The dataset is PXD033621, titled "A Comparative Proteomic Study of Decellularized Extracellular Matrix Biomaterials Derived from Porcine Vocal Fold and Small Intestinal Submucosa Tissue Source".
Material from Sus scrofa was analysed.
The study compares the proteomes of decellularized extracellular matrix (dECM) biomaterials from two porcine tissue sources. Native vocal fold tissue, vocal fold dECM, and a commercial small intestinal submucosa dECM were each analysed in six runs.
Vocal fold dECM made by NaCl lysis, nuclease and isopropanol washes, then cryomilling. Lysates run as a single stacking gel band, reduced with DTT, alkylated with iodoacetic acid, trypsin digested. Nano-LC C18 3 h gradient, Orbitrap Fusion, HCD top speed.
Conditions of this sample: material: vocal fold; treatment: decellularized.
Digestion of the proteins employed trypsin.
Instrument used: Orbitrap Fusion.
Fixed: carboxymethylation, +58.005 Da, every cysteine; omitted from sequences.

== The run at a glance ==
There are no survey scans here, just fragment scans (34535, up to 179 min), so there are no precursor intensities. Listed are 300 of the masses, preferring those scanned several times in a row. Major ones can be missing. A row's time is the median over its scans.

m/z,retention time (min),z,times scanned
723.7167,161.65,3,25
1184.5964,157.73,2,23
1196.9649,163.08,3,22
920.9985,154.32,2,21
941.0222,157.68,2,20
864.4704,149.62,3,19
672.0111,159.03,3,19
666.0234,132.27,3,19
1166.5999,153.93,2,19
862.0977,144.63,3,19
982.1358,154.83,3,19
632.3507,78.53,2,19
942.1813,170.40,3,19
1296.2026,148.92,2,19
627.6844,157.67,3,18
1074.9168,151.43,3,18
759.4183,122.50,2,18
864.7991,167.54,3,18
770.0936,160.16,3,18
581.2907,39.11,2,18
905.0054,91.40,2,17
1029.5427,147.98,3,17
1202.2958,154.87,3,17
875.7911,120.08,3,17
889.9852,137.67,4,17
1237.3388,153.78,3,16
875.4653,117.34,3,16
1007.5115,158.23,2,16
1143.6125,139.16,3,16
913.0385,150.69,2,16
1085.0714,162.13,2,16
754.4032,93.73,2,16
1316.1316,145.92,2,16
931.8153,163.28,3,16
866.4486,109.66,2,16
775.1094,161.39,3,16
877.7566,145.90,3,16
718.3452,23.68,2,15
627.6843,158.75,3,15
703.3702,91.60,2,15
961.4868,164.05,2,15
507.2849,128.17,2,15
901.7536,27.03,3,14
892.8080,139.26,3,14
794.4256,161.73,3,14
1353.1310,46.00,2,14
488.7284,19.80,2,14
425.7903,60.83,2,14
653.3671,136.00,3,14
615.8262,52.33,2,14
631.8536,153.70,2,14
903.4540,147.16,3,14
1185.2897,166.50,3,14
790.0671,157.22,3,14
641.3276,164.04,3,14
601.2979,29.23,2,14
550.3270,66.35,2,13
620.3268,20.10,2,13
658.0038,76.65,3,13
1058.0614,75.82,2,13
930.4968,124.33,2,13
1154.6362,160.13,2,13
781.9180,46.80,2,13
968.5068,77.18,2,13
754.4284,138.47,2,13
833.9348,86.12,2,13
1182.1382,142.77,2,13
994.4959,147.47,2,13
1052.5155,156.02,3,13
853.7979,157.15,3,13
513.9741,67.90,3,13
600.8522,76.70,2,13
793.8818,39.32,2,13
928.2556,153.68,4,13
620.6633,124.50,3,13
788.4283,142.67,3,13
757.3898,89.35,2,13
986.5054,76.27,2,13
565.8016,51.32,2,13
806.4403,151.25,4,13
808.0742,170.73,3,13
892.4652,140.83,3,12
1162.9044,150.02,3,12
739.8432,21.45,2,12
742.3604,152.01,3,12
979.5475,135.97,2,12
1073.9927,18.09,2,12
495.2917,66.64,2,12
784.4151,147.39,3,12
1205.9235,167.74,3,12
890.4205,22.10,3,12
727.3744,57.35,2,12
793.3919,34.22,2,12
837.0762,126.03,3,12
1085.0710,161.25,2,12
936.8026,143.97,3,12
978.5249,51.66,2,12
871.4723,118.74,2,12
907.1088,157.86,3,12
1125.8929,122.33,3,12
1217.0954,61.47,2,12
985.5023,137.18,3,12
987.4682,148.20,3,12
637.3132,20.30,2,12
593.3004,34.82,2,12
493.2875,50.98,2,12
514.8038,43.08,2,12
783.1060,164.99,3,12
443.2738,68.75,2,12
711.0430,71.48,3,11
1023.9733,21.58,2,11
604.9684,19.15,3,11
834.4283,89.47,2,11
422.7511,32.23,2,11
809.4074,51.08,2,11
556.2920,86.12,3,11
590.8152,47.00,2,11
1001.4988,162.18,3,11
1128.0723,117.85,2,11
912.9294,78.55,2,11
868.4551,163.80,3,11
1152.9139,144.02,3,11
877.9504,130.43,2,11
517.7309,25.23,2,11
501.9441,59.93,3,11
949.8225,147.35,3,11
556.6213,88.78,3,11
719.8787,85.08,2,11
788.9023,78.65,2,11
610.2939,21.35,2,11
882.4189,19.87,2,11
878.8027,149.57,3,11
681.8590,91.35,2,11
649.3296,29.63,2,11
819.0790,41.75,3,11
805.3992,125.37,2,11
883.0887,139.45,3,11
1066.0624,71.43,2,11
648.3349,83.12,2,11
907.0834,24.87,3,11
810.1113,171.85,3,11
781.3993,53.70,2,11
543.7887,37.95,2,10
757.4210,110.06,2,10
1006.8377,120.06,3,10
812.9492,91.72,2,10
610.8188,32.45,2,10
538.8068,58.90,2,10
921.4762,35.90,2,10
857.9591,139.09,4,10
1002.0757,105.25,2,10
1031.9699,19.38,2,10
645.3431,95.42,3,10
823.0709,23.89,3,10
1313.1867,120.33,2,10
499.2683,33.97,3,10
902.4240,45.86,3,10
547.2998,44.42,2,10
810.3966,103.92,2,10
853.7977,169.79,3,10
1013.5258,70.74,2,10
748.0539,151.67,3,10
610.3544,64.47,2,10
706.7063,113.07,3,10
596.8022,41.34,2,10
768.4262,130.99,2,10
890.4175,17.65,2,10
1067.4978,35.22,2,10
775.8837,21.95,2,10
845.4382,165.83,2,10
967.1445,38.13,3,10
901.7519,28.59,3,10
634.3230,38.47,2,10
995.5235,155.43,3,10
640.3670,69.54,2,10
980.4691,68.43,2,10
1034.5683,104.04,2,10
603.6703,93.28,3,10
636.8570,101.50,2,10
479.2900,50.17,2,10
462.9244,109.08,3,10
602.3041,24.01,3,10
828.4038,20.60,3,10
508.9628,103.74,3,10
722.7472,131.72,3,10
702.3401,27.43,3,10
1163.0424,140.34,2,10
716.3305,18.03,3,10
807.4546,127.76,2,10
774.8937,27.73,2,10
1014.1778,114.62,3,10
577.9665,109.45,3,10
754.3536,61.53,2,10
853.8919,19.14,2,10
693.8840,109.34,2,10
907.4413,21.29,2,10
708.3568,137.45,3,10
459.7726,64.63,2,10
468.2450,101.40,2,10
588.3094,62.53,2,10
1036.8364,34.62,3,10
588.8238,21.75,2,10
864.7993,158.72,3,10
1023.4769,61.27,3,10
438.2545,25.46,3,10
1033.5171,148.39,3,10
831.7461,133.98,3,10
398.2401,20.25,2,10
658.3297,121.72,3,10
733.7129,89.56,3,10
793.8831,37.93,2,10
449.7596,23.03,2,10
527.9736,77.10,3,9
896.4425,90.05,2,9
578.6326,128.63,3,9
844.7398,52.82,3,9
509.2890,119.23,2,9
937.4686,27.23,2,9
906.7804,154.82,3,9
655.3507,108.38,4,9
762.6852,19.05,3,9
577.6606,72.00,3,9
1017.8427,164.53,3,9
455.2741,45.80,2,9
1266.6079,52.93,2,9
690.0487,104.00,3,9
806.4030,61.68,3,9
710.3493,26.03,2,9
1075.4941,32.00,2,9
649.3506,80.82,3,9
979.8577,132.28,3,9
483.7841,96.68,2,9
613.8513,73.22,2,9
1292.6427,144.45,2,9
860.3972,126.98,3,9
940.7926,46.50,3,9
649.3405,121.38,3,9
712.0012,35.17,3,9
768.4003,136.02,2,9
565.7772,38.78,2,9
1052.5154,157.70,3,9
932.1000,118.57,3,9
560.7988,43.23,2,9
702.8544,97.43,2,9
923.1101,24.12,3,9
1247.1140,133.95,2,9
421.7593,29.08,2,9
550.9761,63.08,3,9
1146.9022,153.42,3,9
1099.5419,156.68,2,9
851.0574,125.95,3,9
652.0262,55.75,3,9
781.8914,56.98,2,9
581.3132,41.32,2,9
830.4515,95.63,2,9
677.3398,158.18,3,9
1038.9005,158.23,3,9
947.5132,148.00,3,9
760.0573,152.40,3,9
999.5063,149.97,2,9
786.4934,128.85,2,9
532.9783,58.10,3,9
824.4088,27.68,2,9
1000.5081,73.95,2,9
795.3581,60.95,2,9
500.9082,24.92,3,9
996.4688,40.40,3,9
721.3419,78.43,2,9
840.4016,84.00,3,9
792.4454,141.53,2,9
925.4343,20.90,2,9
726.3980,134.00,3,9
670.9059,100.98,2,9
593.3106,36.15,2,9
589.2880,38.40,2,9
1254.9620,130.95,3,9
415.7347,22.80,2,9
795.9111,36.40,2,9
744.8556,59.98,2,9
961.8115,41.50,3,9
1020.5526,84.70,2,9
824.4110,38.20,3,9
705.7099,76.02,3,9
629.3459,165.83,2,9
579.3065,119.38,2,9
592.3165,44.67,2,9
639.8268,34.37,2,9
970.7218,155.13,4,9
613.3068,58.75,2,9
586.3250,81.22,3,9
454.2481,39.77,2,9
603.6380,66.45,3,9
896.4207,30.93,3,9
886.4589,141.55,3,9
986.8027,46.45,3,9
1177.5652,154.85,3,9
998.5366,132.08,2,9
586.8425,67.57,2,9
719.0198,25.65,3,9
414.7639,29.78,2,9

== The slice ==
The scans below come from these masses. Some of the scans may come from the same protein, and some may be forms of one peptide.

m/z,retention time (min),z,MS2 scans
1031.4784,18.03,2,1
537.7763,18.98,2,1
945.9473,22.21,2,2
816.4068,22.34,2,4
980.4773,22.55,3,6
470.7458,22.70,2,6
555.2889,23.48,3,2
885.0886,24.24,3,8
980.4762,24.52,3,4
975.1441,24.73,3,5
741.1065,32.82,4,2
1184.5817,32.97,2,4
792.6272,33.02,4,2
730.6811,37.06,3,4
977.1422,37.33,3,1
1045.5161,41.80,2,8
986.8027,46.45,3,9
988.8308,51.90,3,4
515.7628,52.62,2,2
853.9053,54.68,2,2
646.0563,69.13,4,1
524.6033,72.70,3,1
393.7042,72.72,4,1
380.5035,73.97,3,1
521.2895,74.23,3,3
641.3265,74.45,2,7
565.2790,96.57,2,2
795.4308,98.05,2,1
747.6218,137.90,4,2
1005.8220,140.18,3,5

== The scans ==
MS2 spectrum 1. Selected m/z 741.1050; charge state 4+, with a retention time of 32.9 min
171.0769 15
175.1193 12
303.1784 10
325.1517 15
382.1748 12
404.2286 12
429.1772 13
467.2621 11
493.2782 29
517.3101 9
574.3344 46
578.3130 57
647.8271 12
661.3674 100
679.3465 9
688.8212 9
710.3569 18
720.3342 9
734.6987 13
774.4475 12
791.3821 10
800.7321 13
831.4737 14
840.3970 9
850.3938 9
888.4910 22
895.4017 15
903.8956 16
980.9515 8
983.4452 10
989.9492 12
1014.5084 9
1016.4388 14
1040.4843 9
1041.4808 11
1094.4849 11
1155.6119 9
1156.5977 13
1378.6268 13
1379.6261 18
Assignments: 171.0769 -> internal P(ox)G, 175.1193 -> y1, 303.1784 -> y3, 325.1517 -> internal GPP(ox)G, 382.1748 -> internal P(ox)GPGG, 404.2286 -> y4, 429.1772 -> b5, 493.2782 -> y11²⁺, 517.3101 -> y5, 574.3344 -> y6, 578.3130 -> y13²⁺, 661.3674 -> y7, 774.4475 -> y8, 831.4737 -> y9, 888.4910 -> y10, 895.4017 -> b10-H2O, 903.8956 -> b20²⁺, 1094.4849 -> b25²⁺, 1155.6119 -> y13
Peptide: GDAGQP(ox)GEKGSP(ox)GP(ox)QGPP(ox)GAP(ox)GPGGISGITGAR
How sure: long shot
Other candidates: GDAGQP(ox)GEKGSP(ox)GPQGP(ox)P(ox)GAP(ox)GPGGISGITGAR, long shot

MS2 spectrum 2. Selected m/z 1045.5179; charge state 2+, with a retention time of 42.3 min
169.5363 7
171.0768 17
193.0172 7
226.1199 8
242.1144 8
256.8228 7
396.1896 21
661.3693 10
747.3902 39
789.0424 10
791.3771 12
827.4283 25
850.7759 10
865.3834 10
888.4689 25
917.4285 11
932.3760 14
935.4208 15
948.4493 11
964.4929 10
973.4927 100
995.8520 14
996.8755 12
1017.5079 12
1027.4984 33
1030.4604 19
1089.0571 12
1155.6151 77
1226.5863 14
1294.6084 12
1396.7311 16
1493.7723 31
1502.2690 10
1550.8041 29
Assignments: 171.0768 -> internal P(ox)G, 226.1199 -> internal PQ, 242.1144 -> internal P(ox)GA, 396.1896 -> internal P(ox)GPQ, 661.3693 -> y7, 747.3902 -> y17²⁺, 888.4689 -> y20²⁺, 917.4285 -> b11-H2O, 935.4208 -> b11, 964.4929 -> y22-H2O²⁺, 973.4927 -> y22²⁺, 1030.4604 -> b12-H2O, 1155.6151 -> y13, 1396.7311 -> y16, 1493.7723 -> y17, 1550.8041 -> y18
Peptide: GSP(ox)GPQGPP(ox)GAP(ox)GPGGISGITGAR
How sure: long shot
Other candidates: GSP(ox)GPQGPP(ox)GAPGP(ox)GGISGITGAR, long shot

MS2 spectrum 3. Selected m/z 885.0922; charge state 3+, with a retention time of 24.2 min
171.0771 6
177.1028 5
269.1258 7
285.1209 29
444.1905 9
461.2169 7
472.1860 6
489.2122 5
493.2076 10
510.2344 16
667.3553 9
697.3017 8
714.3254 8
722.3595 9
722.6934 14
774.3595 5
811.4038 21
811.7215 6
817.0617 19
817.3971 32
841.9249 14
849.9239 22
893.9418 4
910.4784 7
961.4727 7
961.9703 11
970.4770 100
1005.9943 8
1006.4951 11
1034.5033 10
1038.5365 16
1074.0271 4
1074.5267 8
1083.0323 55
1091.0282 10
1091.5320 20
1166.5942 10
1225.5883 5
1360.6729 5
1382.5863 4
Assignments: 171.0771 -> internal P(ox)G, 177.1028 -> a2, 269.1258 -> internal GNP, 285.1209 -> internal P(ox)GN, 461.2169 -> a5, 472.1860 -> b5-NH3, 489.2122 -> b5, 510.2344 -> internal P(ox)GNPGA, 667.3553 -> y7, 697.3017 -> b8-NH3, 714.3254 -> b8, 811.4038 -> y9, 817.0617 -> y28³⁺, 817.3971 -> y28³⁺+i, 841.9249 -> y19²⁺, 910.4784 -> y10, 961.4727 -> y22-H2O²⁺, 961.9703 -> y22-NH3²⁺, 970.4770 -> y22²⁺, 1005.9943 -> y23²⁺, 1006.4951 -> y23²⁺+i, 1034.5033 -> y24²⁺, 1038.5365 -> y12, 1074.0271 -> y25-H2O²⁺, 1074.5267 -> y25-NH3²⁺, 1083.0323 -> y25²⁺, 1166.5942 -> y13, 1360.6729 -> y15
Peptide: GFP(ox)GNPGAP(ox)GSPGPAGHQGAVGSP(ox)GPAGPR
How sure: long shot
Other candidates: GFP(ox)GNPGAPGSP(ox)GPAGHQGAVGSP(ox)GPAGPR, long shot

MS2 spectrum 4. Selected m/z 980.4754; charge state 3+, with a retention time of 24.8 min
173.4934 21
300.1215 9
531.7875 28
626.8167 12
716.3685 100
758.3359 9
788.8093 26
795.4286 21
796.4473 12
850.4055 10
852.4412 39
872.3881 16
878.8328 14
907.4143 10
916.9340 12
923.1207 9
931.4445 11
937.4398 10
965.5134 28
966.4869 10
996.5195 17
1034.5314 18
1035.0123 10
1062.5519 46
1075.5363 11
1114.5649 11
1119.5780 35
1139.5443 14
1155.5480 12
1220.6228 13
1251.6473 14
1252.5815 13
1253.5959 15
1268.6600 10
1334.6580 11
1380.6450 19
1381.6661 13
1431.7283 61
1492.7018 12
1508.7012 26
Assignments: 300.1215 -> internal P(ox)GE, 531.7875 -> y11²⁺, 716.3685 -> y16²⁺, 795.4286 -> y8, 852.4412 -> y9, 965.5134 -> y10, 1062.5519 -> y11, 1119.5780 -> y12, 1155.5480 -> y26-NH3²⁺, 1220.6228 -> y13, 1252.5815 -> b14, 1334.6580 -> y15, 1380.6450 -> b16, 1431.7283 -> y16, 1508.7012 -> b17
Peptide: GAP(ox)GEKGEGGP(ox)P(ox)GIAGQPGGTGPP(ox)GPP(ox)GPQGVK
How sure: long shot
Other candidates: -

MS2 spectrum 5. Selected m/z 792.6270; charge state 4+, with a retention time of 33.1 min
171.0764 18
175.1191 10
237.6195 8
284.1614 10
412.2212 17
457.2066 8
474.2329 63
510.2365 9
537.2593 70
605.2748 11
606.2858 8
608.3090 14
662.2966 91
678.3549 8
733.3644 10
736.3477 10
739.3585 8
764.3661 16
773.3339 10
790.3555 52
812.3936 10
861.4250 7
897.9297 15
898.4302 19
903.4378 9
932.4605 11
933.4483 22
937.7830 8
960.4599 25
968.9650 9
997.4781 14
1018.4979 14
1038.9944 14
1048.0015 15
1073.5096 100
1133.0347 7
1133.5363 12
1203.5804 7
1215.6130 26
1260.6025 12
Assignments: 171.0764 -> internal P(ox)G, 175.1191 -> y1, 237.6195 -> y4²⁺, 284.1614 -> internal P(ox)GL, 412.2212 -> internal P(ox)GLQ, 457.2066 -> y4-NH3, 474.2329 -> y4, 510.2365 -> b7, 537.2593 -> y10²⁺, 605.2748 -> y5, 662.2966 -> y6, 764.3661 -> b19²⁺, 773.3339 -> y7-NH3, 790.3555 -> y7, 897.9297 -> b22²⁺, 898.4302 -> b22²⁺+i, 903.4378 -> y8, 933.4483 -> b23²⁺, 960.4599 -> y9, 968.9650 -> b24²⁺, 997.4781 -> b25²⁺, 1038.9944 -> b26-H2O²⁺, 1048.0015 -> b26²⁺, 1073.5096 -> y10, 1133.0347 -> b28²⁺, 1133.5363 -> b28²⁺+i, 1203.5804 -> b15, 1260.6025 -> b16
Peptide: GGAGPP(ox)GPEGGKGPAGPP(ox)GPP(ox)GAAGTP(ox)GLQGMP(ox)GER
How sure: long shot
Other candidates: GGAGPP(ox)GPEGGKGPAGP(ox)P(ox)GPPGAAGTP(ox)GLQGMP(ox)GER, long shot

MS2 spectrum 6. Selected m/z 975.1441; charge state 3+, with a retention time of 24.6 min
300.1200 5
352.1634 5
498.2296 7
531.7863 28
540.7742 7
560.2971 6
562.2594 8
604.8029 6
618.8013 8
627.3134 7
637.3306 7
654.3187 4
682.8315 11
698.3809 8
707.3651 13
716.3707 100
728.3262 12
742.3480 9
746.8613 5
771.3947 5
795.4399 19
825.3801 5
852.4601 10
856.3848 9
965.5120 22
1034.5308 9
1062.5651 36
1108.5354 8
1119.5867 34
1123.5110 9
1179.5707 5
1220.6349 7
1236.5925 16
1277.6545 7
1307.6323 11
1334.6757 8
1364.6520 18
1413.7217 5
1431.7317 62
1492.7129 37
Assignments: 300.1200 -> internal P(ox)GE, 531.7863 -> y11²⁺, 560.2971 -> y12²⁺, 562.2594 -> b13²⁺, 618.8013 -> b14²⁺, 654.3187 -> b15²⁺, 682.8315 -> b16²⁺, 698.3809 -> y7, 707.3651 -> y16-H2O²⁺, 716.3707 -> y16²⁺, 742.3480 -> b8, 746.8613 -> b17²⁺, 771.3947 -> y17-H2O²⁺, 795.4399 -> y8, 852.4601 -> y9, 856.3848 -> b10, 965.5120 -> y10, 1034.5308 -> y23²⁺, 1062.5651 -> y11, 1119.5867 -> y12, 1123.5110 -> b13, 1220.6349 -> y13, 1236.5925 -> b14, 1277.6545 -> y14, 1307.6323 -> b15, 1334.6757 -> y15, 1364.6520 -> b16, 1413.7217 -> y16-H2O, 1431.7317 -> y16, 1492.7129 -> b17
Peptide: GAP(ox)GEKGEGGPP(ox)GIAGQPGGTGPP(ox)GPP(ox)GPQGVK
How sure: toss-up
Other candidates: -

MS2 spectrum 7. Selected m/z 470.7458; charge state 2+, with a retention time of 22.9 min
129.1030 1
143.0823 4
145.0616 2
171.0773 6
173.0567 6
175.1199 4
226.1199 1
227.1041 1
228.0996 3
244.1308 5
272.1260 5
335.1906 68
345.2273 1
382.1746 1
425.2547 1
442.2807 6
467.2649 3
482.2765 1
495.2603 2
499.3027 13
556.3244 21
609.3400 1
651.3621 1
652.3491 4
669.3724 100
Assignments: 143.0823 -> internal P(ox)G-CO, 145.0616 -> a2, 171.0773 -> internal P(ox)G, 173.0567 -> b2, 175.1199 -> y1, 228.0996 -> internal P(ox)GG, 244.1308 -> a3, 272.1260 -> b3, 335.1906 -> y7²⁺, 345.2273 -> y3, 382.1746 -> internal P(ox)GGPG, 425.2547 -> y4-NH3, 442.2807 -> y4, 482.2765 -> y5-NH3, 495.2603 -> internal P(ox)GGPGL, 499.3027 -> y5, 556.3244 -> y6, 652.3491 -> y7-NH3, 669.3724 -> y7
Peptide: DGVP(ox)GGPGLR
How sure: very likely
Other candidates: -

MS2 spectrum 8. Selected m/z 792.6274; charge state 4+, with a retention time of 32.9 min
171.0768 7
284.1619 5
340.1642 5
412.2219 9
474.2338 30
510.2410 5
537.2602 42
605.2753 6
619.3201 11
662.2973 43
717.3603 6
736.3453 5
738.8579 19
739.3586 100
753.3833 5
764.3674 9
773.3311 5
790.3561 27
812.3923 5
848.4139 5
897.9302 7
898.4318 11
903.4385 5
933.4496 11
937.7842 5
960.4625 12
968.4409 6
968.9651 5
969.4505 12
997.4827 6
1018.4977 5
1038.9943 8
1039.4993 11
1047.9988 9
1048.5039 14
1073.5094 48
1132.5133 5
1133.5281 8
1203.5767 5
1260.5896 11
Assignments: 171.0768 -> internal P(ox)G, 284.1619 -> internal P(ox)GL, 340.1642 -> b5, 412.2219 -> internal P(ox)GLQ, 474.2338 -> y4, 537.2602 -> y10²⁺, 605.2753 -> y5, 662.2973 -> y6, 764.3674 -> y16²⁺, 773.3311 -> y7-NH3, 790.3561 -> y7, 897.9302 -> b22²⁺, 898.4318 -> b22²⁺+i, 903.4385 -> y8, 933.4496 -> b23²⁺, 960.4625 -> y9, 968.9651 -> b24²⁺, 997.4827 -> b25²⁺, 1038.9943 -> b26-H2O²⁺, 1039.4993 -> b26-NH3²⁺, 1047.9988 -> b26²⁺, 1048.5039 -> b26²⁺+i, 1073.5094 -> y10, 1203.5767 -> b15
Peptide: GGAGPP(ox)GPEGGKGPAGP(ox)P(ox)GPPGAAGTP(ox)GLQGMP(ox)GER
How sure: long shot
Other candidates: GGAGPPGPEGGKGP(ox)AGPP(ox)GPP(ox)GAAGTP(ox)GLQGMP(ox)GER, long shot

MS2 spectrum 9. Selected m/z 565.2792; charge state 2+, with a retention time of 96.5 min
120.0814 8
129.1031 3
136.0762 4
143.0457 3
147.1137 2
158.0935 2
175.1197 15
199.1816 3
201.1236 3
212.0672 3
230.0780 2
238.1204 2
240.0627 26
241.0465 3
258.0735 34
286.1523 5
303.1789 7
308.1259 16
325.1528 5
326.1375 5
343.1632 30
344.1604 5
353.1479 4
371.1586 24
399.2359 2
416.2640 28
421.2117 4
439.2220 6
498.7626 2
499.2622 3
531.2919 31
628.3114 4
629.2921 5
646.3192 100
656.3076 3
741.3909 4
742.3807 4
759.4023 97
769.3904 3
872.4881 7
Assignments: 158.0935 -> y1-NH3, 175.1197 -> y1, 230.0780 -> a2, 240.0627 -> b2-H2O, 241.0465 -> b2-NH3, 258.0735 -> b2, 286.1523 -> y2-NH3, 303.1789 -> y2, 343.1632 -> a3, 353.1479 -> b3-H2O, 371.1586 -> b3, 399.2359 -> y3-NH3, 416.2640 -> y3, 531.2919 -> y4, 628.3114 -> y5-H2O, 629.2921 -> y5-NH3, 646.3192 -> y5, 741.3909 -> y6-H2O, 742.3807 -> y6-NH3, 759.4023 -> y6, 872.4881 -> y7
Peptide: (fo)-DNLLDDLQR
How sure: very likely
Other candidates: -

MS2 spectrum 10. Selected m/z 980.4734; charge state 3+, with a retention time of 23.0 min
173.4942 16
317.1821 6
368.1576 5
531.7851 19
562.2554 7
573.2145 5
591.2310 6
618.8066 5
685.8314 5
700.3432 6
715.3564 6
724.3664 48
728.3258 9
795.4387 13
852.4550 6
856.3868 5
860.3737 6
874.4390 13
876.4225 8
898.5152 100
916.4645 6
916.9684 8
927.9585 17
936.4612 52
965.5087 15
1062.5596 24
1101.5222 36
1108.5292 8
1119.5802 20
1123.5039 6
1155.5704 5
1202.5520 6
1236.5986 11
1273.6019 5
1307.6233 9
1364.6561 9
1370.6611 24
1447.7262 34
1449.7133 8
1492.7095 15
Assignments: 531.7851 -> y11²⁺, 562.2554 -> b13²⁺, 618.8066 -> b14²⁺, 715.3564 -> y16-H2O²⁺, 724.3664 -> y16²⁺, 795.4387 -> y8, 852.4550 -> y9, 856.3868 -> b10, 965.5087 -> y10, 1062.5596 -> y11, 1119.5802 -> y12, 1123.5039 -> b13, 1155.5704 -> y26-NH3²⁺, 1236.5986 -> b14, 1307.6233 -> b15, 1364.6561 -> b16, 1447.7262 -> y16, 1492.7095 -> b17
Peptide: GAP(ox)GEKGEGGPP(ox)GIAGQP(ox)GGTGPP(ox)GPP(ox)GPQGVK
How sure: long shot
Other candidates: -

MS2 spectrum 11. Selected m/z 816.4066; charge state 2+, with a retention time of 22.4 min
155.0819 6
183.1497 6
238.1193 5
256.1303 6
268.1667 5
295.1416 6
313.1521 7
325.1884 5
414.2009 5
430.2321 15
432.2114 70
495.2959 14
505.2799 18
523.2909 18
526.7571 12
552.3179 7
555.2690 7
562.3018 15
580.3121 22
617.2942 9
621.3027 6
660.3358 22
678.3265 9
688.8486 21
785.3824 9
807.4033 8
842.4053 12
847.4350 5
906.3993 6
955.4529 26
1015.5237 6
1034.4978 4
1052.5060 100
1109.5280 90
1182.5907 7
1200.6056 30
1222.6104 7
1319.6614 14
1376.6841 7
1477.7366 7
Assignments: 155.0819 -> b2, 238.1193 -> b3-H2O, 256.1303 -> b3, 268.1667 -> internal GPI, 295.1416 -> b4-H2O, 313.1521 -> b4, 325.1884 -> internal GPIG, 414.2009 -> y4-H2O, 432.2114 -> y4, 495.2959 -> a6, 505.2799 -> b6-H2O, 523.2909 -> b6, 526.7571 -> y11²⁺, 552.3179 -> a7, 555.2690 -> y12²⁺, 562.3018 -> b7-H2O, 580.3121 -> b7, 617.2942 -> y6, 660.3358 -> y14²⁺, 688.8486 -> y15²⁺, 785.3824 -> y8, 807.4033 -> parent-H2O²⁺, 842.4053 -> y9, 847.4350 -> b10, 955.4529 -> y10, 1015.5237 -> b12, 1034.4978 -> y11-H2O, 1052.5060 -> y11, 1109.5280 -> y12, 1182.5907 -> b14-H2O, 1200.6056 -> b14, 1222.6104 -> y13, 1319.6614 -> y14, 1376.6841 -> y15, 1477.7366 -> y16
Peptide: GPTGPIGPP(ox)GPAGQP(ox)GDK
How sure: likely
Other candidates: -

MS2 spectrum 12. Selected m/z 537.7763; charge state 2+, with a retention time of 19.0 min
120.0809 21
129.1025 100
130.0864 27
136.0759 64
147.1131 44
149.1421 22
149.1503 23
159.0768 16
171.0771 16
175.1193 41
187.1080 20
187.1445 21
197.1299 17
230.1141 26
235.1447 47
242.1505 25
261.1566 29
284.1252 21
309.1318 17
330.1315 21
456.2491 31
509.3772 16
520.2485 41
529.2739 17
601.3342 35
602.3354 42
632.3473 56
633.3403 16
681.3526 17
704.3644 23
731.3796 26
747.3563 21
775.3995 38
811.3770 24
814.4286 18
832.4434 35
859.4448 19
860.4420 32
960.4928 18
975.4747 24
Assignments: 129.1025 -> y1-H2O, 130.0864 -> y1-NH3, 147.1131 -> y1, 187.1080 -> a2, 261.1566 -> y2, 330.1315 -> b3, 632.3473 -> y6, 860.4420 -> y8, 975.4747 -> y9
Peptide: VS(fo)DLTQAANK
How sure: toss-up
Other candidates: (fo)-VSDLTQAANK, long shot

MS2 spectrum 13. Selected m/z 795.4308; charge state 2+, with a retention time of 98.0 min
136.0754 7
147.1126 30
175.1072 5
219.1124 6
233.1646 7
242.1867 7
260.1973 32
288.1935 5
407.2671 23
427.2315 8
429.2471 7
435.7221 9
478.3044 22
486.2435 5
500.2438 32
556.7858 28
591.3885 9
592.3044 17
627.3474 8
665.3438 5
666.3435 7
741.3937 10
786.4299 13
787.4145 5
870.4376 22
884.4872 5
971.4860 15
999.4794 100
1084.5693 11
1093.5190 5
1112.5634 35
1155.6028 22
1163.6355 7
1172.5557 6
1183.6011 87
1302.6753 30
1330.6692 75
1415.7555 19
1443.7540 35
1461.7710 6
Assignments: 147.1126 -> y1, 219.1124 -> internal AF, 242.1867 -> y2-H2O, 260.1973 -> y2, 407.2671 -> y3, 427.2315 -> b3, 435.7221 -> b7²⁺, 478.3044 -> y4, 500.2438 -> b8²⁺, 556.7858 -> b9²⁺, 591.3885 -> y5, 592.3044 -> b10²⁺, 627.3474 -> b5, 741.3937 -> b6, 786.4299 -> parent-H2O²⁺, 870.4376 -> b7, 971.4860 -> a8, 999.4794 -> b8, 1084.5693 -> a9, 1112.5634 -> b9, 1155.6028 -> a10, 1163.6355 -> y10, 1183.6011 -> b10, 1302.6753 -> a11, 1330.6692 -> b11, 1415.7555 -> a12, 1443.7540 -> b12
Peptide: (fo)-RIESLNEEIAFLK
How sure: toss-up
Other candidates: -

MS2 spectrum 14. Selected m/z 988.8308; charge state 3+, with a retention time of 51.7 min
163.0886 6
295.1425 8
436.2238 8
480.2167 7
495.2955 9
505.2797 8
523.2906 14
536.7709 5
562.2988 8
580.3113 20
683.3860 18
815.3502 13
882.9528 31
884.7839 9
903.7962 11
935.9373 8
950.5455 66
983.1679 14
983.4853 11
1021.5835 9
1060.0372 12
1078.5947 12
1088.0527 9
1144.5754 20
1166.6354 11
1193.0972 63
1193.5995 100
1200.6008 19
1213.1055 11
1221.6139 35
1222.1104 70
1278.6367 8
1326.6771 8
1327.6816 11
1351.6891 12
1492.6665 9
Assignments: 295.1425 -> b4-H2O, 436.2238 -> internal PP(ox)GPA, 495.2955 -> a6, 505.2797 -> b6-H2O, 523.2906 -> b6, 562.2988 -> b7-H2O, 580.3113 -> b7, 683.3860 -> y7, 882.9528 -> y19²⁺, 903.7962 -> y30³⁺, 950.5455 -> y10, 983.1679 -> parent-NH3³⁺, 1021.5835 -> y11, 1078.5947 -> y12, 1088.0527 -> y24²⁺, 1144.5754 -> y25²⁺, 1193.0972 -> y26²⁺, 1193.5995 -> y26²⁺+i, 1200.6008 -> b14, 1213.1055 -> y27-NH3²⁺, 1221.6139 -> y27²⁺, 1222.1104 -> y27²⁺+i, 1326.6771 -> y29²⁺, 1351.6891 -> y15
Peptide: GPTGPIGPP(ox)GPAGQP(ox)GDKGESGAPGLP(ox)GIAGPR
How sure: long shot
Other candidates: -

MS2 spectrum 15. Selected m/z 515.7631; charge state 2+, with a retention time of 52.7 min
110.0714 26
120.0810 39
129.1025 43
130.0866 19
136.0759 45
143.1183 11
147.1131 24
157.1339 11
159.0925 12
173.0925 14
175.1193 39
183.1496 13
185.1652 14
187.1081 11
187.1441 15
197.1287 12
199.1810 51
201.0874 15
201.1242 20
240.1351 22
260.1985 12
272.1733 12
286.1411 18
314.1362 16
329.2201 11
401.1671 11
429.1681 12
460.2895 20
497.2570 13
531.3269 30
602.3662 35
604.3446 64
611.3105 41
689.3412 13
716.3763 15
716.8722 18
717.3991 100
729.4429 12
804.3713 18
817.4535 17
Assignments: 175.1193 -> y1, 286.1411 -> a3, 314.1362 -> b3, 401.1671 -> a4, 429.1681 -> b4, 460.2895 -> y4, 531.3269 -> y5, 602.3662 -> y6, 717.3991 -> y7
Peptide: (fo)-ADVDAATLAR
How sure: very likely
Other candidates: -

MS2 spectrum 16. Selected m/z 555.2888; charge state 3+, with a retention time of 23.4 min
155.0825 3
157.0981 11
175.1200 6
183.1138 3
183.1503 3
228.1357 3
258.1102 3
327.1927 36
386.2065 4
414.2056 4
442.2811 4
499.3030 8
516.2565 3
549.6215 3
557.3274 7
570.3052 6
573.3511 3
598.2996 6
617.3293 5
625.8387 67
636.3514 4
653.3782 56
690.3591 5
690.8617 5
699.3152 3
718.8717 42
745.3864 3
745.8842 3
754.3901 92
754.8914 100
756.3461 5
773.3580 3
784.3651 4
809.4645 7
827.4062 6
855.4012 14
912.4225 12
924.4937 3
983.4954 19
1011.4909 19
Relative to scan 7, this peptide measures about 723.37 Da heavier. Shared peaks include that scan's y1, y4 and y5.
Assignments: 155.0825 -> internal PG, 157.0981 -> b2, 175.1200 -> y1, 228.1357 -> b3, 258.1102 -> internal AGE, 327.1927 -> y7²⁺, 386.2065 -> a5, 414.2056 -> b5, 442.2811 -> y4, 499.3030 -> y5, 549.6215 -> parent-NH3³⁺, 598.2996 -> internal P(ox)GRDGV, 617.3293 -> y13-NH3²⁺, 625.8387 -> y13²⁺, 636.3514 -> y7-NH3, 653.3782 -> y7, 690.3591 -> y14²⁺, 690.8617 -> y14²⁺+i, 718.8717 -> y15²⁺, 754.3901 -> y16²⁺, 754.8914 -> y16²⁺+i, 809.4645 -> y9, 827.4062 -> a9, 855.4012 -> b9, 912.4225 -> b10, 924.4937 -> y10, 983.4954 -> a11, 1011.4909 -> b11
Peptide: GVAGEP(ox)GRDGVPGGPGLR
How sure: likely
Other candidates: -

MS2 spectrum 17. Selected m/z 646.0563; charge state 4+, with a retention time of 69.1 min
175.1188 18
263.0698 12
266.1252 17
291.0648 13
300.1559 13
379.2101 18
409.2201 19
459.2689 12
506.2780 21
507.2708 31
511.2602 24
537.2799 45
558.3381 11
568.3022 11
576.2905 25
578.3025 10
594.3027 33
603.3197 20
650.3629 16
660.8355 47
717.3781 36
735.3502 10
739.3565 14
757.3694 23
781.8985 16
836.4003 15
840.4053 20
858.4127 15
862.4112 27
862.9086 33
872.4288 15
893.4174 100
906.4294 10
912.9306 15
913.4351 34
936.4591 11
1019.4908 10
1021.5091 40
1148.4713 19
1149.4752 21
Assignments: 175.1188 -> y1, 263.0698 -> internal TC, 266.1252 -> b2, 291.0648 -> internal CE, 300.1559 -> internal IDA, 379.2101 -> b3, 506.2780 -> y4, 507.2708 -> b4, 511.2602 -> y9²⁺, 576.2905 -> b5-H2O, 594.3027 -> b5, 603.3197 -> y11²⁺, 660.8355 -> y12²⁺, 717.3781 -> y13²⁺, 735.3502 -> y6, 739.3565 -> b6-H2O, 757.3694 -> b6, 781.8985 -> y14²⁺, 836.4003 -> y7, 840.4053 -> b7-H2O, 858.4127 -> b7, 862.4112 -> y15²⁺, 862.9086 -> y15²⁺+i, 893.4174 -> y8, 912.9306 -> y16²⁺, 1021.5091 -> y9, 1148.4713 -> b9, 1149.4752 -> b9+i
Peptide: HQIQSYTCEIDALKGTNDSLMR
How sure: near certain
Other candidates: -

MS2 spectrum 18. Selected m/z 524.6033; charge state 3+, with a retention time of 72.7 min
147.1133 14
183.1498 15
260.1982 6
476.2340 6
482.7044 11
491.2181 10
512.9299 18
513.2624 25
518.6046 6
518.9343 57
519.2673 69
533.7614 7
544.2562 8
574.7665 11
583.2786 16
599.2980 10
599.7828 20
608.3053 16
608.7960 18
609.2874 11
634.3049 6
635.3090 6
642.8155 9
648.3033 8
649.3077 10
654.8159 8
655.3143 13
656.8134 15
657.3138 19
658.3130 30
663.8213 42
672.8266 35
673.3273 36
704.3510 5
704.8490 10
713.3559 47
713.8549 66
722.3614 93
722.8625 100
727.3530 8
Assignments: 147.1133 -> y1, 260.1982 -> y2, 482.7044 -> b9-NH3²⁺, 491.2181 -> b9²⁺, 518.6046 -> parent-H2O³⁺, 518.9343 -> parent-NH3³⁺, 519.2673 -> parent-NH3³⁺+i, 574.7665 -> b11-NH3²⁺, 583.2786 -> b11²⁺, 648.3033 -> b12-NH3²⁺, 656.8134 -> b12²⁺, 657.3138 -> b12²⁺+i, 704.3510 -> b13-H2O²⁺, 704.8490 -> b13-NH3²⁺, 713.3559 -> b13²⁺, 713.8549 -> b13²⁺+i
Peptide: QLDSADDVHLAFLK
How sure: likely
Other candidates: -

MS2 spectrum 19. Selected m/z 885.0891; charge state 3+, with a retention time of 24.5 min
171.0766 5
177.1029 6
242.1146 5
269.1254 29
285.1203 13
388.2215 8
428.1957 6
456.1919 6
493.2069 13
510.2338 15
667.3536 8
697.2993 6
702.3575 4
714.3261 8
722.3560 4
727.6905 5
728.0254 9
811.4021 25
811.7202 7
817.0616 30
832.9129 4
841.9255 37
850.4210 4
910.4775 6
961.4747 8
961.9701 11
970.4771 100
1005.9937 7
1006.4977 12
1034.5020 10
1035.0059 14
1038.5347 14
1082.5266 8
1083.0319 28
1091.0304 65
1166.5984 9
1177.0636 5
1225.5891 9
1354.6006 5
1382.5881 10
Assignments: 171.0766 -> internal P(ox)G, 177.1029 -> a2, 242.1146 -> internal P(ox)GA, 269.1254 -> internal PGN, 285.1203 -> internal GNP(ox), 456.1919 -> b5-NH3, 510.2338 -> internal PGNP(ox)GA, 667.3536 -> y7, 697.2993 -> b8-NH3, 714.3261 -> b8, 811.4021 -> y9, 817.0616 -> y28³⁺, 832.9129 -> y19-H2O²⁺, 841.9255 -> y19²⁺, 910.4775 -> y10, 961.4747 -> y22-H2O²⁺, 961.9701 -> y22-NH3²⁺, 970.4771 -> y22²⁺, 1005.9937 -> y23²⁺, 1006.4977 -> y23²⁺+i, 1034.5020 -> y24²⁺, 1035.0059 -> y24²⁺+i, 1038.5347 -> y12, 1082.5266 -> y25-NH3²⁺, 1091.0304 -> y25²⁺, 1166.5984 -> y13
Peptide: GFPGNP(ox)GAP(ox)GSPGPAGHQGAVGSP(ox)GPAGPR
How sure: long shot
Other candidates: -

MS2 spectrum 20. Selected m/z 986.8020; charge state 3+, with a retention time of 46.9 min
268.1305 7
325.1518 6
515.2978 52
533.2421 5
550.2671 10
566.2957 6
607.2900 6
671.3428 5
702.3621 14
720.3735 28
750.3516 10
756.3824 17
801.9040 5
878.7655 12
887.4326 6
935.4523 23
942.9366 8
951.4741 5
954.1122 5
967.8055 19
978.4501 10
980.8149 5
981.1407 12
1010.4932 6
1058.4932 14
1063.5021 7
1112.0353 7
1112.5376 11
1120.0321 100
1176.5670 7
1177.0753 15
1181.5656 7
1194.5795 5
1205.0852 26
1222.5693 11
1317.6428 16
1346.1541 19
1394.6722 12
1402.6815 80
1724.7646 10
Assignments: 268.1305 -> b3, 325.1518 -> b4, 515.2978 -> y5, 533.2421 -> b6-NH3, 550.2671 -> b6, 566.2957 -> internal P(ox)GPQGL, 607.2900 -> b7, 702.3621 -> b8-H2O, 720.3735 -> b8, 750.3516 -> y15²⁺, 887.4326 -> y9, 935.4523 -> y30³⁺, 942.9366 -> y20²⁺, 967.8055 -> y31³⁺, 978.4501 -> y21²⁺, 980.8149 -> parent-H2O³⁺, 981.1407 -> parent-NH3³⁺, 1058.4932 -> y11, 1063.5021 -> y23²⁺, 1112.5376 -> b25-H2O²⁺, 1120.0321 -> y24²⁺, 1176.5670 -> y25²⁺, 1177.0753 -> y25²⁺+i, 1205.0852 -> y26²⁺, 1222.5693 -> b27²⁺, 1317.6428 -> y28²⁺, 1346.1541 -> y29²⁺, 1402.6815 -> y30²⁺
Peptide: GPP(ox)GPQGLP(ox)GLAGAAGEP(ox)GRDGNP(ox)GSDGLP(ox)GR
How sure: toss-up
Other candidates: -

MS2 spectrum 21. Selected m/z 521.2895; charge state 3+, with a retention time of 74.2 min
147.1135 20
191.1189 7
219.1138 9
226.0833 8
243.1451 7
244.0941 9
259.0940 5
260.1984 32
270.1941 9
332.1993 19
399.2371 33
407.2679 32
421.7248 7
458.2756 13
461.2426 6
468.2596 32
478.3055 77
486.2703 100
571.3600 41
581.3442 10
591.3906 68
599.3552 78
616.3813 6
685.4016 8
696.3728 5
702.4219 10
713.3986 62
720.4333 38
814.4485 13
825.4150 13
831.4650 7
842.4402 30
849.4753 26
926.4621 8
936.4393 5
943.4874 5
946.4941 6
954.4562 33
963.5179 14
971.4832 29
Assignments: 147.1135 -> y1, 191.1189 -> b3-H2O²⁺, 219.1138 -> internal AF, 226.0833 -> internal NE-H2O, 244.0941 -> internal NE, 259.0940 -> internal EE, 260.1984 -> y2, 270.1941 -> b2, 332.1993 -> internal IAF, 399.2371 -> b3, 407.2679 -> y3, 421.7248 -> b7²⁺, 458.2756 -> a4, 461.2426 -> internal EIAF, 468.2596 -> b4-H2O, 478.3055 -> y4, 486.2703 -> b4, 571.3600 -> a5, 581.3442 -> b5-H2O, 591.3906 -> y5, 599.3552 -> b5, 685.4016 -> a6, 696.3728 -> b6-NH3, 702.4219 -> y6-H2O, 713.3986 -> b6, 720.4333 -> y6, 814.4485 -> a7, 825.4150 -> b7-NH3, 831.4650 -> y7-H2O, 842.4402 -> b7, 849.4753 -> y7, 943.4874 -> a8, 946.4941 -> y8-NH3, 954.4562 -> b8-NH3, 963.5179 -> y8, 971.4832 -> b8
Peptide: RIESLNEEIAFLK
How sure: near certain
Other candidates: -

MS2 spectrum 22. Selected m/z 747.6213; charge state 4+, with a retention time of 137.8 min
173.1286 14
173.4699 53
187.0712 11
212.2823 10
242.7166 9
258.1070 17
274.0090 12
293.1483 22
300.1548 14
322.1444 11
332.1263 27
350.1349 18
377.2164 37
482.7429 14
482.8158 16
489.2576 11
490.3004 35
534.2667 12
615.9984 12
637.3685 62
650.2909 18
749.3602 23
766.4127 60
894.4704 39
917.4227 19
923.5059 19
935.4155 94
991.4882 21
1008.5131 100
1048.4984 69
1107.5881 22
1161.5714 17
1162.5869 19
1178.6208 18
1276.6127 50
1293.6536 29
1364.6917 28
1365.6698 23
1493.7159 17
Assignments: 187.0712 -> internal GE, 300.1548 -> internal GEL, 332.1263 -> internal DFS-H2O, 350.1349 -> internal DFS, 377.2164 -> y3, 490.3004 -> y4, 637.3685 -> y5, 766.4127 -> y6, 894.4704 -> y7, 935.4155 -> b10, 991.4882 -> y8-NH3, 1008.5131 -> y8, 1048.4984 -> b11, 1107.5881 -> y9, 1161.5714 -> b12, 1178.6208 -> y10, 1276.6127 -> b13, 1293.6536 -> y11, 1364.6917 -> y12
Peptide: VPSSSYGAGELLDFSLADAVNQEFLTTR
How sure: near certain
Other candidates: -

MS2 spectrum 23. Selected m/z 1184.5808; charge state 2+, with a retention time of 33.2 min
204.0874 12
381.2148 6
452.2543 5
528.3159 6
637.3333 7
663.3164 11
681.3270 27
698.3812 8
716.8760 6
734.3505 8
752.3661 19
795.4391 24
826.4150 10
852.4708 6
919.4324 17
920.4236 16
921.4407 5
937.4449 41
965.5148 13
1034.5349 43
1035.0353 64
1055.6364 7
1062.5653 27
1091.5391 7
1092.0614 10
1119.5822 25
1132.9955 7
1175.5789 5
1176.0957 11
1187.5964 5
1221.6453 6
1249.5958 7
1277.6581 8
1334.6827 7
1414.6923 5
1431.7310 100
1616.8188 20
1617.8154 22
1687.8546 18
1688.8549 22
Assignments: 381.2148 -> internal PP(ox)GI, 452.2543 -> internal PP(ox)GIA, 528.3159 -> y5, 663.3164 -> b8-H2O, 681.3270 -> b8, 698.3812 -> y7, 734.3505 -> b9-H2O, 752.3661 -> b9, 795.4391 -> y8, 852.4708 -> y9, 919.4324 -> b11-H2O, 920.4236 -> b11-NH3, 937.4449 -> b11, 965.5148 -> y10, 1034.5349 -> y23²⁺, 1035.0353 -> y23²⁺+i, 1062.5653 -> y11, 1119.5822 -> y12, 1175.5789 -> parent-H2O²⁺, 1249.5958 -> b15, 1277.6581 -> y14, 1334.6827 -> y15, 1414.6923 -> y16-NH3, 1431.7310 -> y16, 1616.8188 -> y18, 1617.8154 -> y18+i, 1687.8546 -> y19, 1688.8549 -> y19+i
Peptide: GEGGPP(ox)GIAGQPGGTGPP(ox)GPP(ox)GPQGVK
How sure: likely
Other candidates: -

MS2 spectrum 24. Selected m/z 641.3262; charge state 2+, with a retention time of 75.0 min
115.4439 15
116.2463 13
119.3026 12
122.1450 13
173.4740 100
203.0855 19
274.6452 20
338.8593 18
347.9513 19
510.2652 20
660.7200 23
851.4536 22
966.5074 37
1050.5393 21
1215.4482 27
Assignments: 203.0855 -> b2, 510.2652 -> y4, 851.4536 -> y7, 966.5074 -> y8
Peptide: MALDVEIATYR
How sure: very likely
Other candidates: -

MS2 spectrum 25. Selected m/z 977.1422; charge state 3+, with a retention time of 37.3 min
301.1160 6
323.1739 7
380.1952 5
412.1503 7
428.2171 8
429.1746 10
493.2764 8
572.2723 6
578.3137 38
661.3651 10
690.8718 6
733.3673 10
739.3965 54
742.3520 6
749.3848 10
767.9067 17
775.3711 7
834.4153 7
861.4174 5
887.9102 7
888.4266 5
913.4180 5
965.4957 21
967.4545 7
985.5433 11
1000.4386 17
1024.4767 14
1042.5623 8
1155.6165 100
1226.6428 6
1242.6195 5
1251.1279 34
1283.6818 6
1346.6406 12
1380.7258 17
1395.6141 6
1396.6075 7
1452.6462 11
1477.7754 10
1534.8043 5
Assignments: 301.1160 -> b4, 323.1739 -> internal PPGA, 380.1952 -> internal PQGP, 412.1503 -> b5-NH3, 428.2171 -> internal P(ox)GEK, 429.1746 -> b5, 493.2764 -> y11²⁺, 572.2723 -> internal P(ox)GEKGS, 578.3137 -> y13²⁺, 661.3651 -> y7, 690.8718 -> y16²⁺, 739.3965 -> y17²⁺, 767.9067 -> y18²⁺, 887.9102 -> b20²⁺, 913.4180 -> b10, 965.4957 -> y22²⁺, 985.5433 -> y11, 1000.4386 -> b11, 1042.5623 -> y12, 1155.6165 -> y13, 1226.6428 -> y14, 1242.6195 -> y28-NH3²⁺, 1251.1279 -> y28²⁺, 1283.6818 -> y15, 1380.7258 -> y16, 1395.6141 -> b15, 1396.6075 -> b15+i, 1452.6462 -> b16, 1477.7754 -> y17, 1534.8043 -> y18
Peptide: GDAGQP(ox)GEKGSP(ox)GPQGPPGAP(ox)GPGGISGITGAR
How sure: long shot
Other candidates: -

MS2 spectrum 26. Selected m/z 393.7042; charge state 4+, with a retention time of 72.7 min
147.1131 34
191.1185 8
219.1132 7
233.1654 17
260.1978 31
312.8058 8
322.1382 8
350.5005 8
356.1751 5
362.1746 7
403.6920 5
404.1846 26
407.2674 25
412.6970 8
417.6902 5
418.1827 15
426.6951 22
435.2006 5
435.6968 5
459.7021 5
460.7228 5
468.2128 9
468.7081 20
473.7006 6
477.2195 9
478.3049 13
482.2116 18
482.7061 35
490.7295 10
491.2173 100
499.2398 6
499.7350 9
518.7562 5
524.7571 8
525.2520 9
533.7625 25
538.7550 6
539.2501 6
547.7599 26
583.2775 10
Assignments: 147.1131 -> y1, 191.1185 -> internal AF-CO, 219.1132 -> internal AF, 260.1978 -> y2, 407.2674 -> y3, 478.3049 -> y4, 482.2116 -> b9-H2O²⁺, 482.7061 -> b9-NH3²⁺, 491.2173 -> b9²⁺, 538.7550 -> b10-H2O²⁺, 539.2501 -> b10-NH3²⁺, 547.7599 -> b10²⁺, 583.2775 -> b11²⁺
Peptide: QLDSADDVHLAFLK
How sure: very likely
Other candidates: -

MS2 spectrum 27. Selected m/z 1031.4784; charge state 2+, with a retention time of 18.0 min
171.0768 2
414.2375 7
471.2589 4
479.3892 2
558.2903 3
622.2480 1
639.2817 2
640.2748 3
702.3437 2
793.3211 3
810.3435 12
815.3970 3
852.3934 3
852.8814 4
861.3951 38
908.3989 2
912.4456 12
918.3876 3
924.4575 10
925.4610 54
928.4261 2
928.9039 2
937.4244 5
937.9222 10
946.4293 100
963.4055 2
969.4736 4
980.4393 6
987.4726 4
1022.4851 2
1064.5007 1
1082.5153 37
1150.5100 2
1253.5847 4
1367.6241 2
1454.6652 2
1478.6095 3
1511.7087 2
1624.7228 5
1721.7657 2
Assignments: 171.0768 -> internal P(ox)G, 414.2375 -> y4, 471.2589 -> y5, 558.2903 -> y6, 702.3437 -> y8, 815.3970 -> y9, 852.3934 -> y19-H2O²⁺, 852.8814 -> y19-NH3²⁺, 861.3951 -> y19²⁺, 912.4456 -> y10, 937.4244 -> y21-H2O²⁺, 937.9222 -> y21-NH3²⁺, 946.4293 -> y21²⁺, 969.4736 -> y11, 980.4393 -> b11, 1022.4851 -> parent-H2O²⁺, 1064.5007 -> y12-H2O, 1082.5153 -> y12, 1150.5100 -> b13, 1253.5847 -> y14, 1367.6241 -> y15, 1454.6652 -> y16, 1624.7228 -> y18, 1721.7657 -> y19
Peptide: GLP(ox)GPP(ox)GSNGNP(ox)GPP(ox)GSSGPP(ox)GK
How sure: likely
Other candidates: -

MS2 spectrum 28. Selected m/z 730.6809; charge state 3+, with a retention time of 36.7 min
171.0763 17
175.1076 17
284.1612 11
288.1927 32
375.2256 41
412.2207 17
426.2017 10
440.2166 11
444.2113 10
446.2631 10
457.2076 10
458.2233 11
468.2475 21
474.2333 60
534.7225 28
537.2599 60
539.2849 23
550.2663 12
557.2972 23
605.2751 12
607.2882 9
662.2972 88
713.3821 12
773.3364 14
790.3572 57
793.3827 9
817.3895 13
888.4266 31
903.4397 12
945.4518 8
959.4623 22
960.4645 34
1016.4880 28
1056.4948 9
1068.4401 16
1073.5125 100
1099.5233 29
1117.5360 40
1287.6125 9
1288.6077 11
Assignments: 171.0763 -> internal P(ox)G, 284.1612 -> internal P(ox)GL, 412.2207 -> internal P(ox)GLQ, 457.2076 -> y4-NH3, 474.2333 -> y4, 537.2599 -> y10²⁺, 550.2663 -> b7, 605.2751 -> y5, 607.2882 -> y12-H2O²⁺, 662.2972 -> y6, 773.3364 -> y7-NH3, 790.3572 -> y7, 817.3895 -> b10, 888.4266 -> b11, 903.4397 -> y8, 945.4518 -> y20-H2O²⁺, 959.4623 -> b12, 960.4645 -> y9, 1016.4880 -> b13, 1056.4948 -> y10-NH3, 1073.5125 -> y10, 1099.5233 -> b14-H2O, 1117.5360 -> b14, 1287.6125 -> b16, 1288.6077 -> b16+i
Peptide: GPAGPP(ox)GPP(ox)GAAGTP(ox)GLQGMP(ox)GER
How sure: toss-up
Other candidates: GP(ox)AGPPGPP(ox)GAAGTP(ox)GLQGMP(ox)GER, long shot

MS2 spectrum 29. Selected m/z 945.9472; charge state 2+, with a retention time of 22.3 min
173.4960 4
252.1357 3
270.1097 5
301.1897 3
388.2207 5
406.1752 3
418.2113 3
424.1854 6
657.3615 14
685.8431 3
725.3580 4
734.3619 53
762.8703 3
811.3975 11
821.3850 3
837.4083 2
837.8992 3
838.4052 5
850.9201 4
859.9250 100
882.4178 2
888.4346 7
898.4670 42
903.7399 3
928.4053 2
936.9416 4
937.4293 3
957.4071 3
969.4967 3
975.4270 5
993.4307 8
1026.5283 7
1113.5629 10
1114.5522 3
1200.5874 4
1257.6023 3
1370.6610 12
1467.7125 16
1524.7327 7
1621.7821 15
Assignments: 252.1357 -> internal GPP, 270.1097 -> b3, 301.1897 -> y3, 388.2207 -> y4, 406.1752 -> b5-H2O, 424.1854 -> b5, 657.3615 -> y7, 685.8431 -> y16²⁺, 725.3580 -> y17-H2O²⁺, 734.3619 -> y17²⁺, 762.8703 -> y18²⁺, 811.3975 -> y19²⁺, 850.9201 -> y20-H2O²⁺, 859.9250 -> y20²⁺, 888.4346 -> y21²⁺, 898.4670 -> y10, 936.9416 -> parent-H2O²⁺, 937.4293 -> parent-NH3²⁺, 969.4967 -> y11, 975.4270 -> b12-H2O, 993.4307 -> b12, 1026.5283 -> y12, 1113.5629 -> y13, 1200.5874 -> y14, 1257.6023 -> y15, 1370.6610 -> y16, 1467.7125 -> y17, 1524.7327 -> y18, 1621.7821 -> y19
Peptide: DGPPGPP(ox)GSSGAPGSP(ox)GVSGPK
How sure: likely
Other candidates: -

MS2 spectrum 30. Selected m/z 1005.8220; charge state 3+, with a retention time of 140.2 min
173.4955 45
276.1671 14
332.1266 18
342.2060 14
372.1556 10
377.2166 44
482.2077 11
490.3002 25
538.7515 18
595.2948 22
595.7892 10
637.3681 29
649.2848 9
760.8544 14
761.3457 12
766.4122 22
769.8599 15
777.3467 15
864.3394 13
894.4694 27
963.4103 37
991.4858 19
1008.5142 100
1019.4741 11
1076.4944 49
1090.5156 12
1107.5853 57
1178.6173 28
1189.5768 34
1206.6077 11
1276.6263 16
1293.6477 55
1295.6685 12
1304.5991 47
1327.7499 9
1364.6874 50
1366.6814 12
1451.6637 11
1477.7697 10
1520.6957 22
Assignments: 276.1671 -> y2, 342.2060 -> internal LLD, 372.1556 -> internal NQE, 377.2166 -> y3, 490.3002 -> y4, 637.3681 -> y5, 649.2848 -> b6, 766.4122 -> y6, 777.3467 -> b8, 894.4694 -> y7, 963.4103 -> b10, 991.4858 -> y8-NH3, 1008.5142 -> y8, 1076.4944 -> b11, 1107.5853 -> y9, 1178.6173 -> y10, 1189.5768 -> b12, 1276.6263 -> y11-NH3, 1293.6477 -> y11, 1304.5991 -> b13, 1364.6874 -> y12, 1451.6637 -> b14, 1477.7697 -> y13, 1520.6957 -> b15-H2O
Peptide: VPSS(fo)SYGAGELLDFSLADAVNQEFLTTR
How sure: long shot
Other candidates: VPSSS(fo)YGAGELLDFSLADAVNQEFLTTR, long shot; VPS(fo)SSYGAGELLDFSLADAVNQEFLTTR, long shot; (fo)-VPSSSYGAGELLDFSLADAVNQEFLTTR, long shot

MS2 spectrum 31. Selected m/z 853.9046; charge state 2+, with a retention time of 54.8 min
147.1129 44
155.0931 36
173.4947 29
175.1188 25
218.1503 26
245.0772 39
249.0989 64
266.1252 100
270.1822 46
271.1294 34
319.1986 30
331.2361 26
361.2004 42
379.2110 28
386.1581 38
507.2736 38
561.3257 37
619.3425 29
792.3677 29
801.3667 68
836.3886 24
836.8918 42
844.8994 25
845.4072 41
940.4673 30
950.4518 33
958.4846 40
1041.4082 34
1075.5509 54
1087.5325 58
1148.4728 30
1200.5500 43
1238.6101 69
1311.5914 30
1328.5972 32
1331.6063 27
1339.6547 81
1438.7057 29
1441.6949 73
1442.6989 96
Relative to scan 17, the neutral mass is about 874.40 Da lighter. The peaks in common include scan 17's b2, b3, b4 and b9. Shifted by that mass: that scan's y9 to 147.1129 (y1 here).
Assignments: 147.1129 -> y1, 249.0989 -> b2-NH3, 266.1252 -> b2, 331.2361 -> y3, 361.2004 -> b3-H2O, 379.2110 -> b3, 507.2736 -> b4, 844.8994 -> parent-H2O²⁺, 845.4072 -> parent-NH3²⁺, 950.4518 -> y8, 1148.4728 -> b9, 1200.5500 -> y10, 1311.5914 -> y11-NH3, 1328.5972 -> y11, 1441.6949 -> y12, 1442.6989 -> y12+i
Peptide: HQIQSYTCEIDALK
How sure: near certain
Other candidates: -

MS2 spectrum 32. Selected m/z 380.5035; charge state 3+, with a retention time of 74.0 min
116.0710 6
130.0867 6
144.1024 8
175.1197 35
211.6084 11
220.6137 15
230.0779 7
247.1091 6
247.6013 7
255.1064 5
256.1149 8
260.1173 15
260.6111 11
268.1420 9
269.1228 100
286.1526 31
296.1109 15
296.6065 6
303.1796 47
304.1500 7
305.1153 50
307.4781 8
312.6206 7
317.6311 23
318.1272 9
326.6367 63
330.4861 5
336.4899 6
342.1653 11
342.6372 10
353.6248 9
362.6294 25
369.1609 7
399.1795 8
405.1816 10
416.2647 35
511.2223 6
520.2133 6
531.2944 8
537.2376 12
Relative to scan 9, this peptide measures about 9.94 Da heavier. Shared peaks include scan 9's y1, y2, y3 and y4.
Assignments: 175.1197 -> y1, 230.0779 -> b2, 286.1526 -> y2-NH3, 303.1796 -> y2, 304.1500 -> y7³⁺, 342.1653 -> y8³⁺, 342.6372 -> y5²⁺, 399.1795 -> y6²⁺, 416.2647 -> y3, 531.2944 -> y4
Peptide: DNLLDDLQR with a calcium ion in place of two protons (+37.947 Da); the site is not settled
How sure: very likely
Other candidates: -

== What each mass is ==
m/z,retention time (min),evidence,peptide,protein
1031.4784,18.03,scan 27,GLP(ox)GPP(ox)GSNGNP(ox)GPP(ox)GSSGPP(ox)GK (uncertain),"COL3A1, if the peptide is right"
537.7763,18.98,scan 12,VS(fo)DLTQAANK (site uncertain),DES
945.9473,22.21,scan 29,DGPPGPP(ox)GSSGAPGSP(ox)GVSGPK (uncertain),"COL3A1, if the peptide is right"
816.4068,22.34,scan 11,GPTGPIGPP(ox)GPAGQP(ox)GDK (uncertain),"COL3A1, if the peptide is right"
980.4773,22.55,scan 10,GAP(ox)GEKGEGGPP(ox)GIAGQP(ox)GGTGPP(ox)GPP(ox)GPQGVK (only a guess),"COL3A1, if the peptide is right"
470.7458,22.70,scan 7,DGVP(ox)GGPGLR,COL3A1
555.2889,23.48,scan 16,GVAGEP(ox)GRDGVPGGPGLR (uncertain),"COL3A1, if the peptide is right"
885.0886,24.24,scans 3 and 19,GFPGNP(ox)GAP(ox)GSPGPAGHQGAVGSP(ox)GPAGPR (only a guess),"COL3A1, if the peptide is right"
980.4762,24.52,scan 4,GAP(ox)GEKGEGGP(ox)P(ox)GIAGQPGGTGPP(ox)GPP(ox)GPQGVK (only a guess),"COL3A1, if the peptide is right"
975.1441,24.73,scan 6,GAP(ox)GEKGEGGPP(ox)GIAGQPGGTGPP(ox)GPP(ox)GPQGVK (uncertain),"COL3A1, if the peptide is right"
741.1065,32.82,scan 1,GDAGQP(ox)GEKGSP(ox)GP(ox)QGPP(ox)GAP(ox)GPGGISGITGAR (only a guess),"COL3A1, if the peptide is right"
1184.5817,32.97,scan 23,GEGGPP(ox)GIAGQPGGTGPP(ox)GPP(ox)GPQGVK (uncertain),"COL3A1, if the peptide is right"
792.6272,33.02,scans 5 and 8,GGAGPP(ox)GPEGGKGPAGP(ox)P(ox)GPPGAAGTP(ox)GLQGMP(ox)GER (only a guess),"COL3A1, if the peptide is right"
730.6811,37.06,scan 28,GPAGPP(ox)GPP(ox)GAAGTP(ox)GLQGMP(ox)GER (only a guess),"COL3A1, if the peptide is right"
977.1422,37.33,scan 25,GDAGQP(ox)GEKGSP(ox)GPQGPPGAP(ox)GPGGISGITGAR (only a guess),"COL3A1, if the peptide is right"
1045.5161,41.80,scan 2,GSP(ox)GPQGPP(ox)GAP(ox)GPGGISGITGAR (only a guess),"COL3A1, if the peptide is right"
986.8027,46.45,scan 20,GPP(ox)GPQGLP(ox)GLAGAAGEP(ox)GRDGNP(ox)GSDGLP(ox)GR (only a guess),"COL3A1, if the peptide is right"
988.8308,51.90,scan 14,GPTGPIGPP(ox)GPAGQP(ox)GDKGESGAPGLP(ox)GIAGPR (only a guess),"COL3A1, if the peptide is right"
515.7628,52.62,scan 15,(fo)-ADVDAATLAR,DES
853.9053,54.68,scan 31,HQIQSYTCEIDALK,DES
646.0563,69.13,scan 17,HQIQSYTCEIDALKGTNDSLMR,DES
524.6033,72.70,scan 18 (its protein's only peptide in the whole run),QLDSADDVHLAFLK (uncertain),"GYG2, if the peptide is right (rests on one peptide)"
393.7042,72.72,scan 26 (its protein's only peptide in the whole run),QLDSADDVHLAFLK,GYG2 (rests on one peptide)
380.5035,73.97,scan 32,"DNLLDDLQR plus a calcium ion in place of two protons (+37.947 Da), site not determined",DES
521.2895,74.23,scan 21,RIESLNEEIAFLK,DES
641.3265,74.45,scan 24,MALDVEIATYR,DES
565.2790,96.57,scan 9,(fo)-DNLLDDLQR,DES
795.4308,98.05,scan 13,(fo)-RIESLNEEIAFLK (uncertain),"DES, if the peptide is right"
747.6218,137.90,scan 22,VPSSSYGAGELLDFSLADAVNQEFLTTR,DES
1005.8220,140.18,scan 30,VPSS(fo)SYGAGELLDFSLADAVNQEFLTTR (site uncertain),DES

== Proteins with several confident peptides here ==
- Scans 9, 12, 15, 17, 21, 22, 24, 30, 31 and 32: 8 peptides of Desmin (DES, P02540). These scans cover residues 79-106, 182-190, 214-223, 229-241, 301-310, 327-348 and 397-407 of its 471 residues. Scan 13 may belong here too.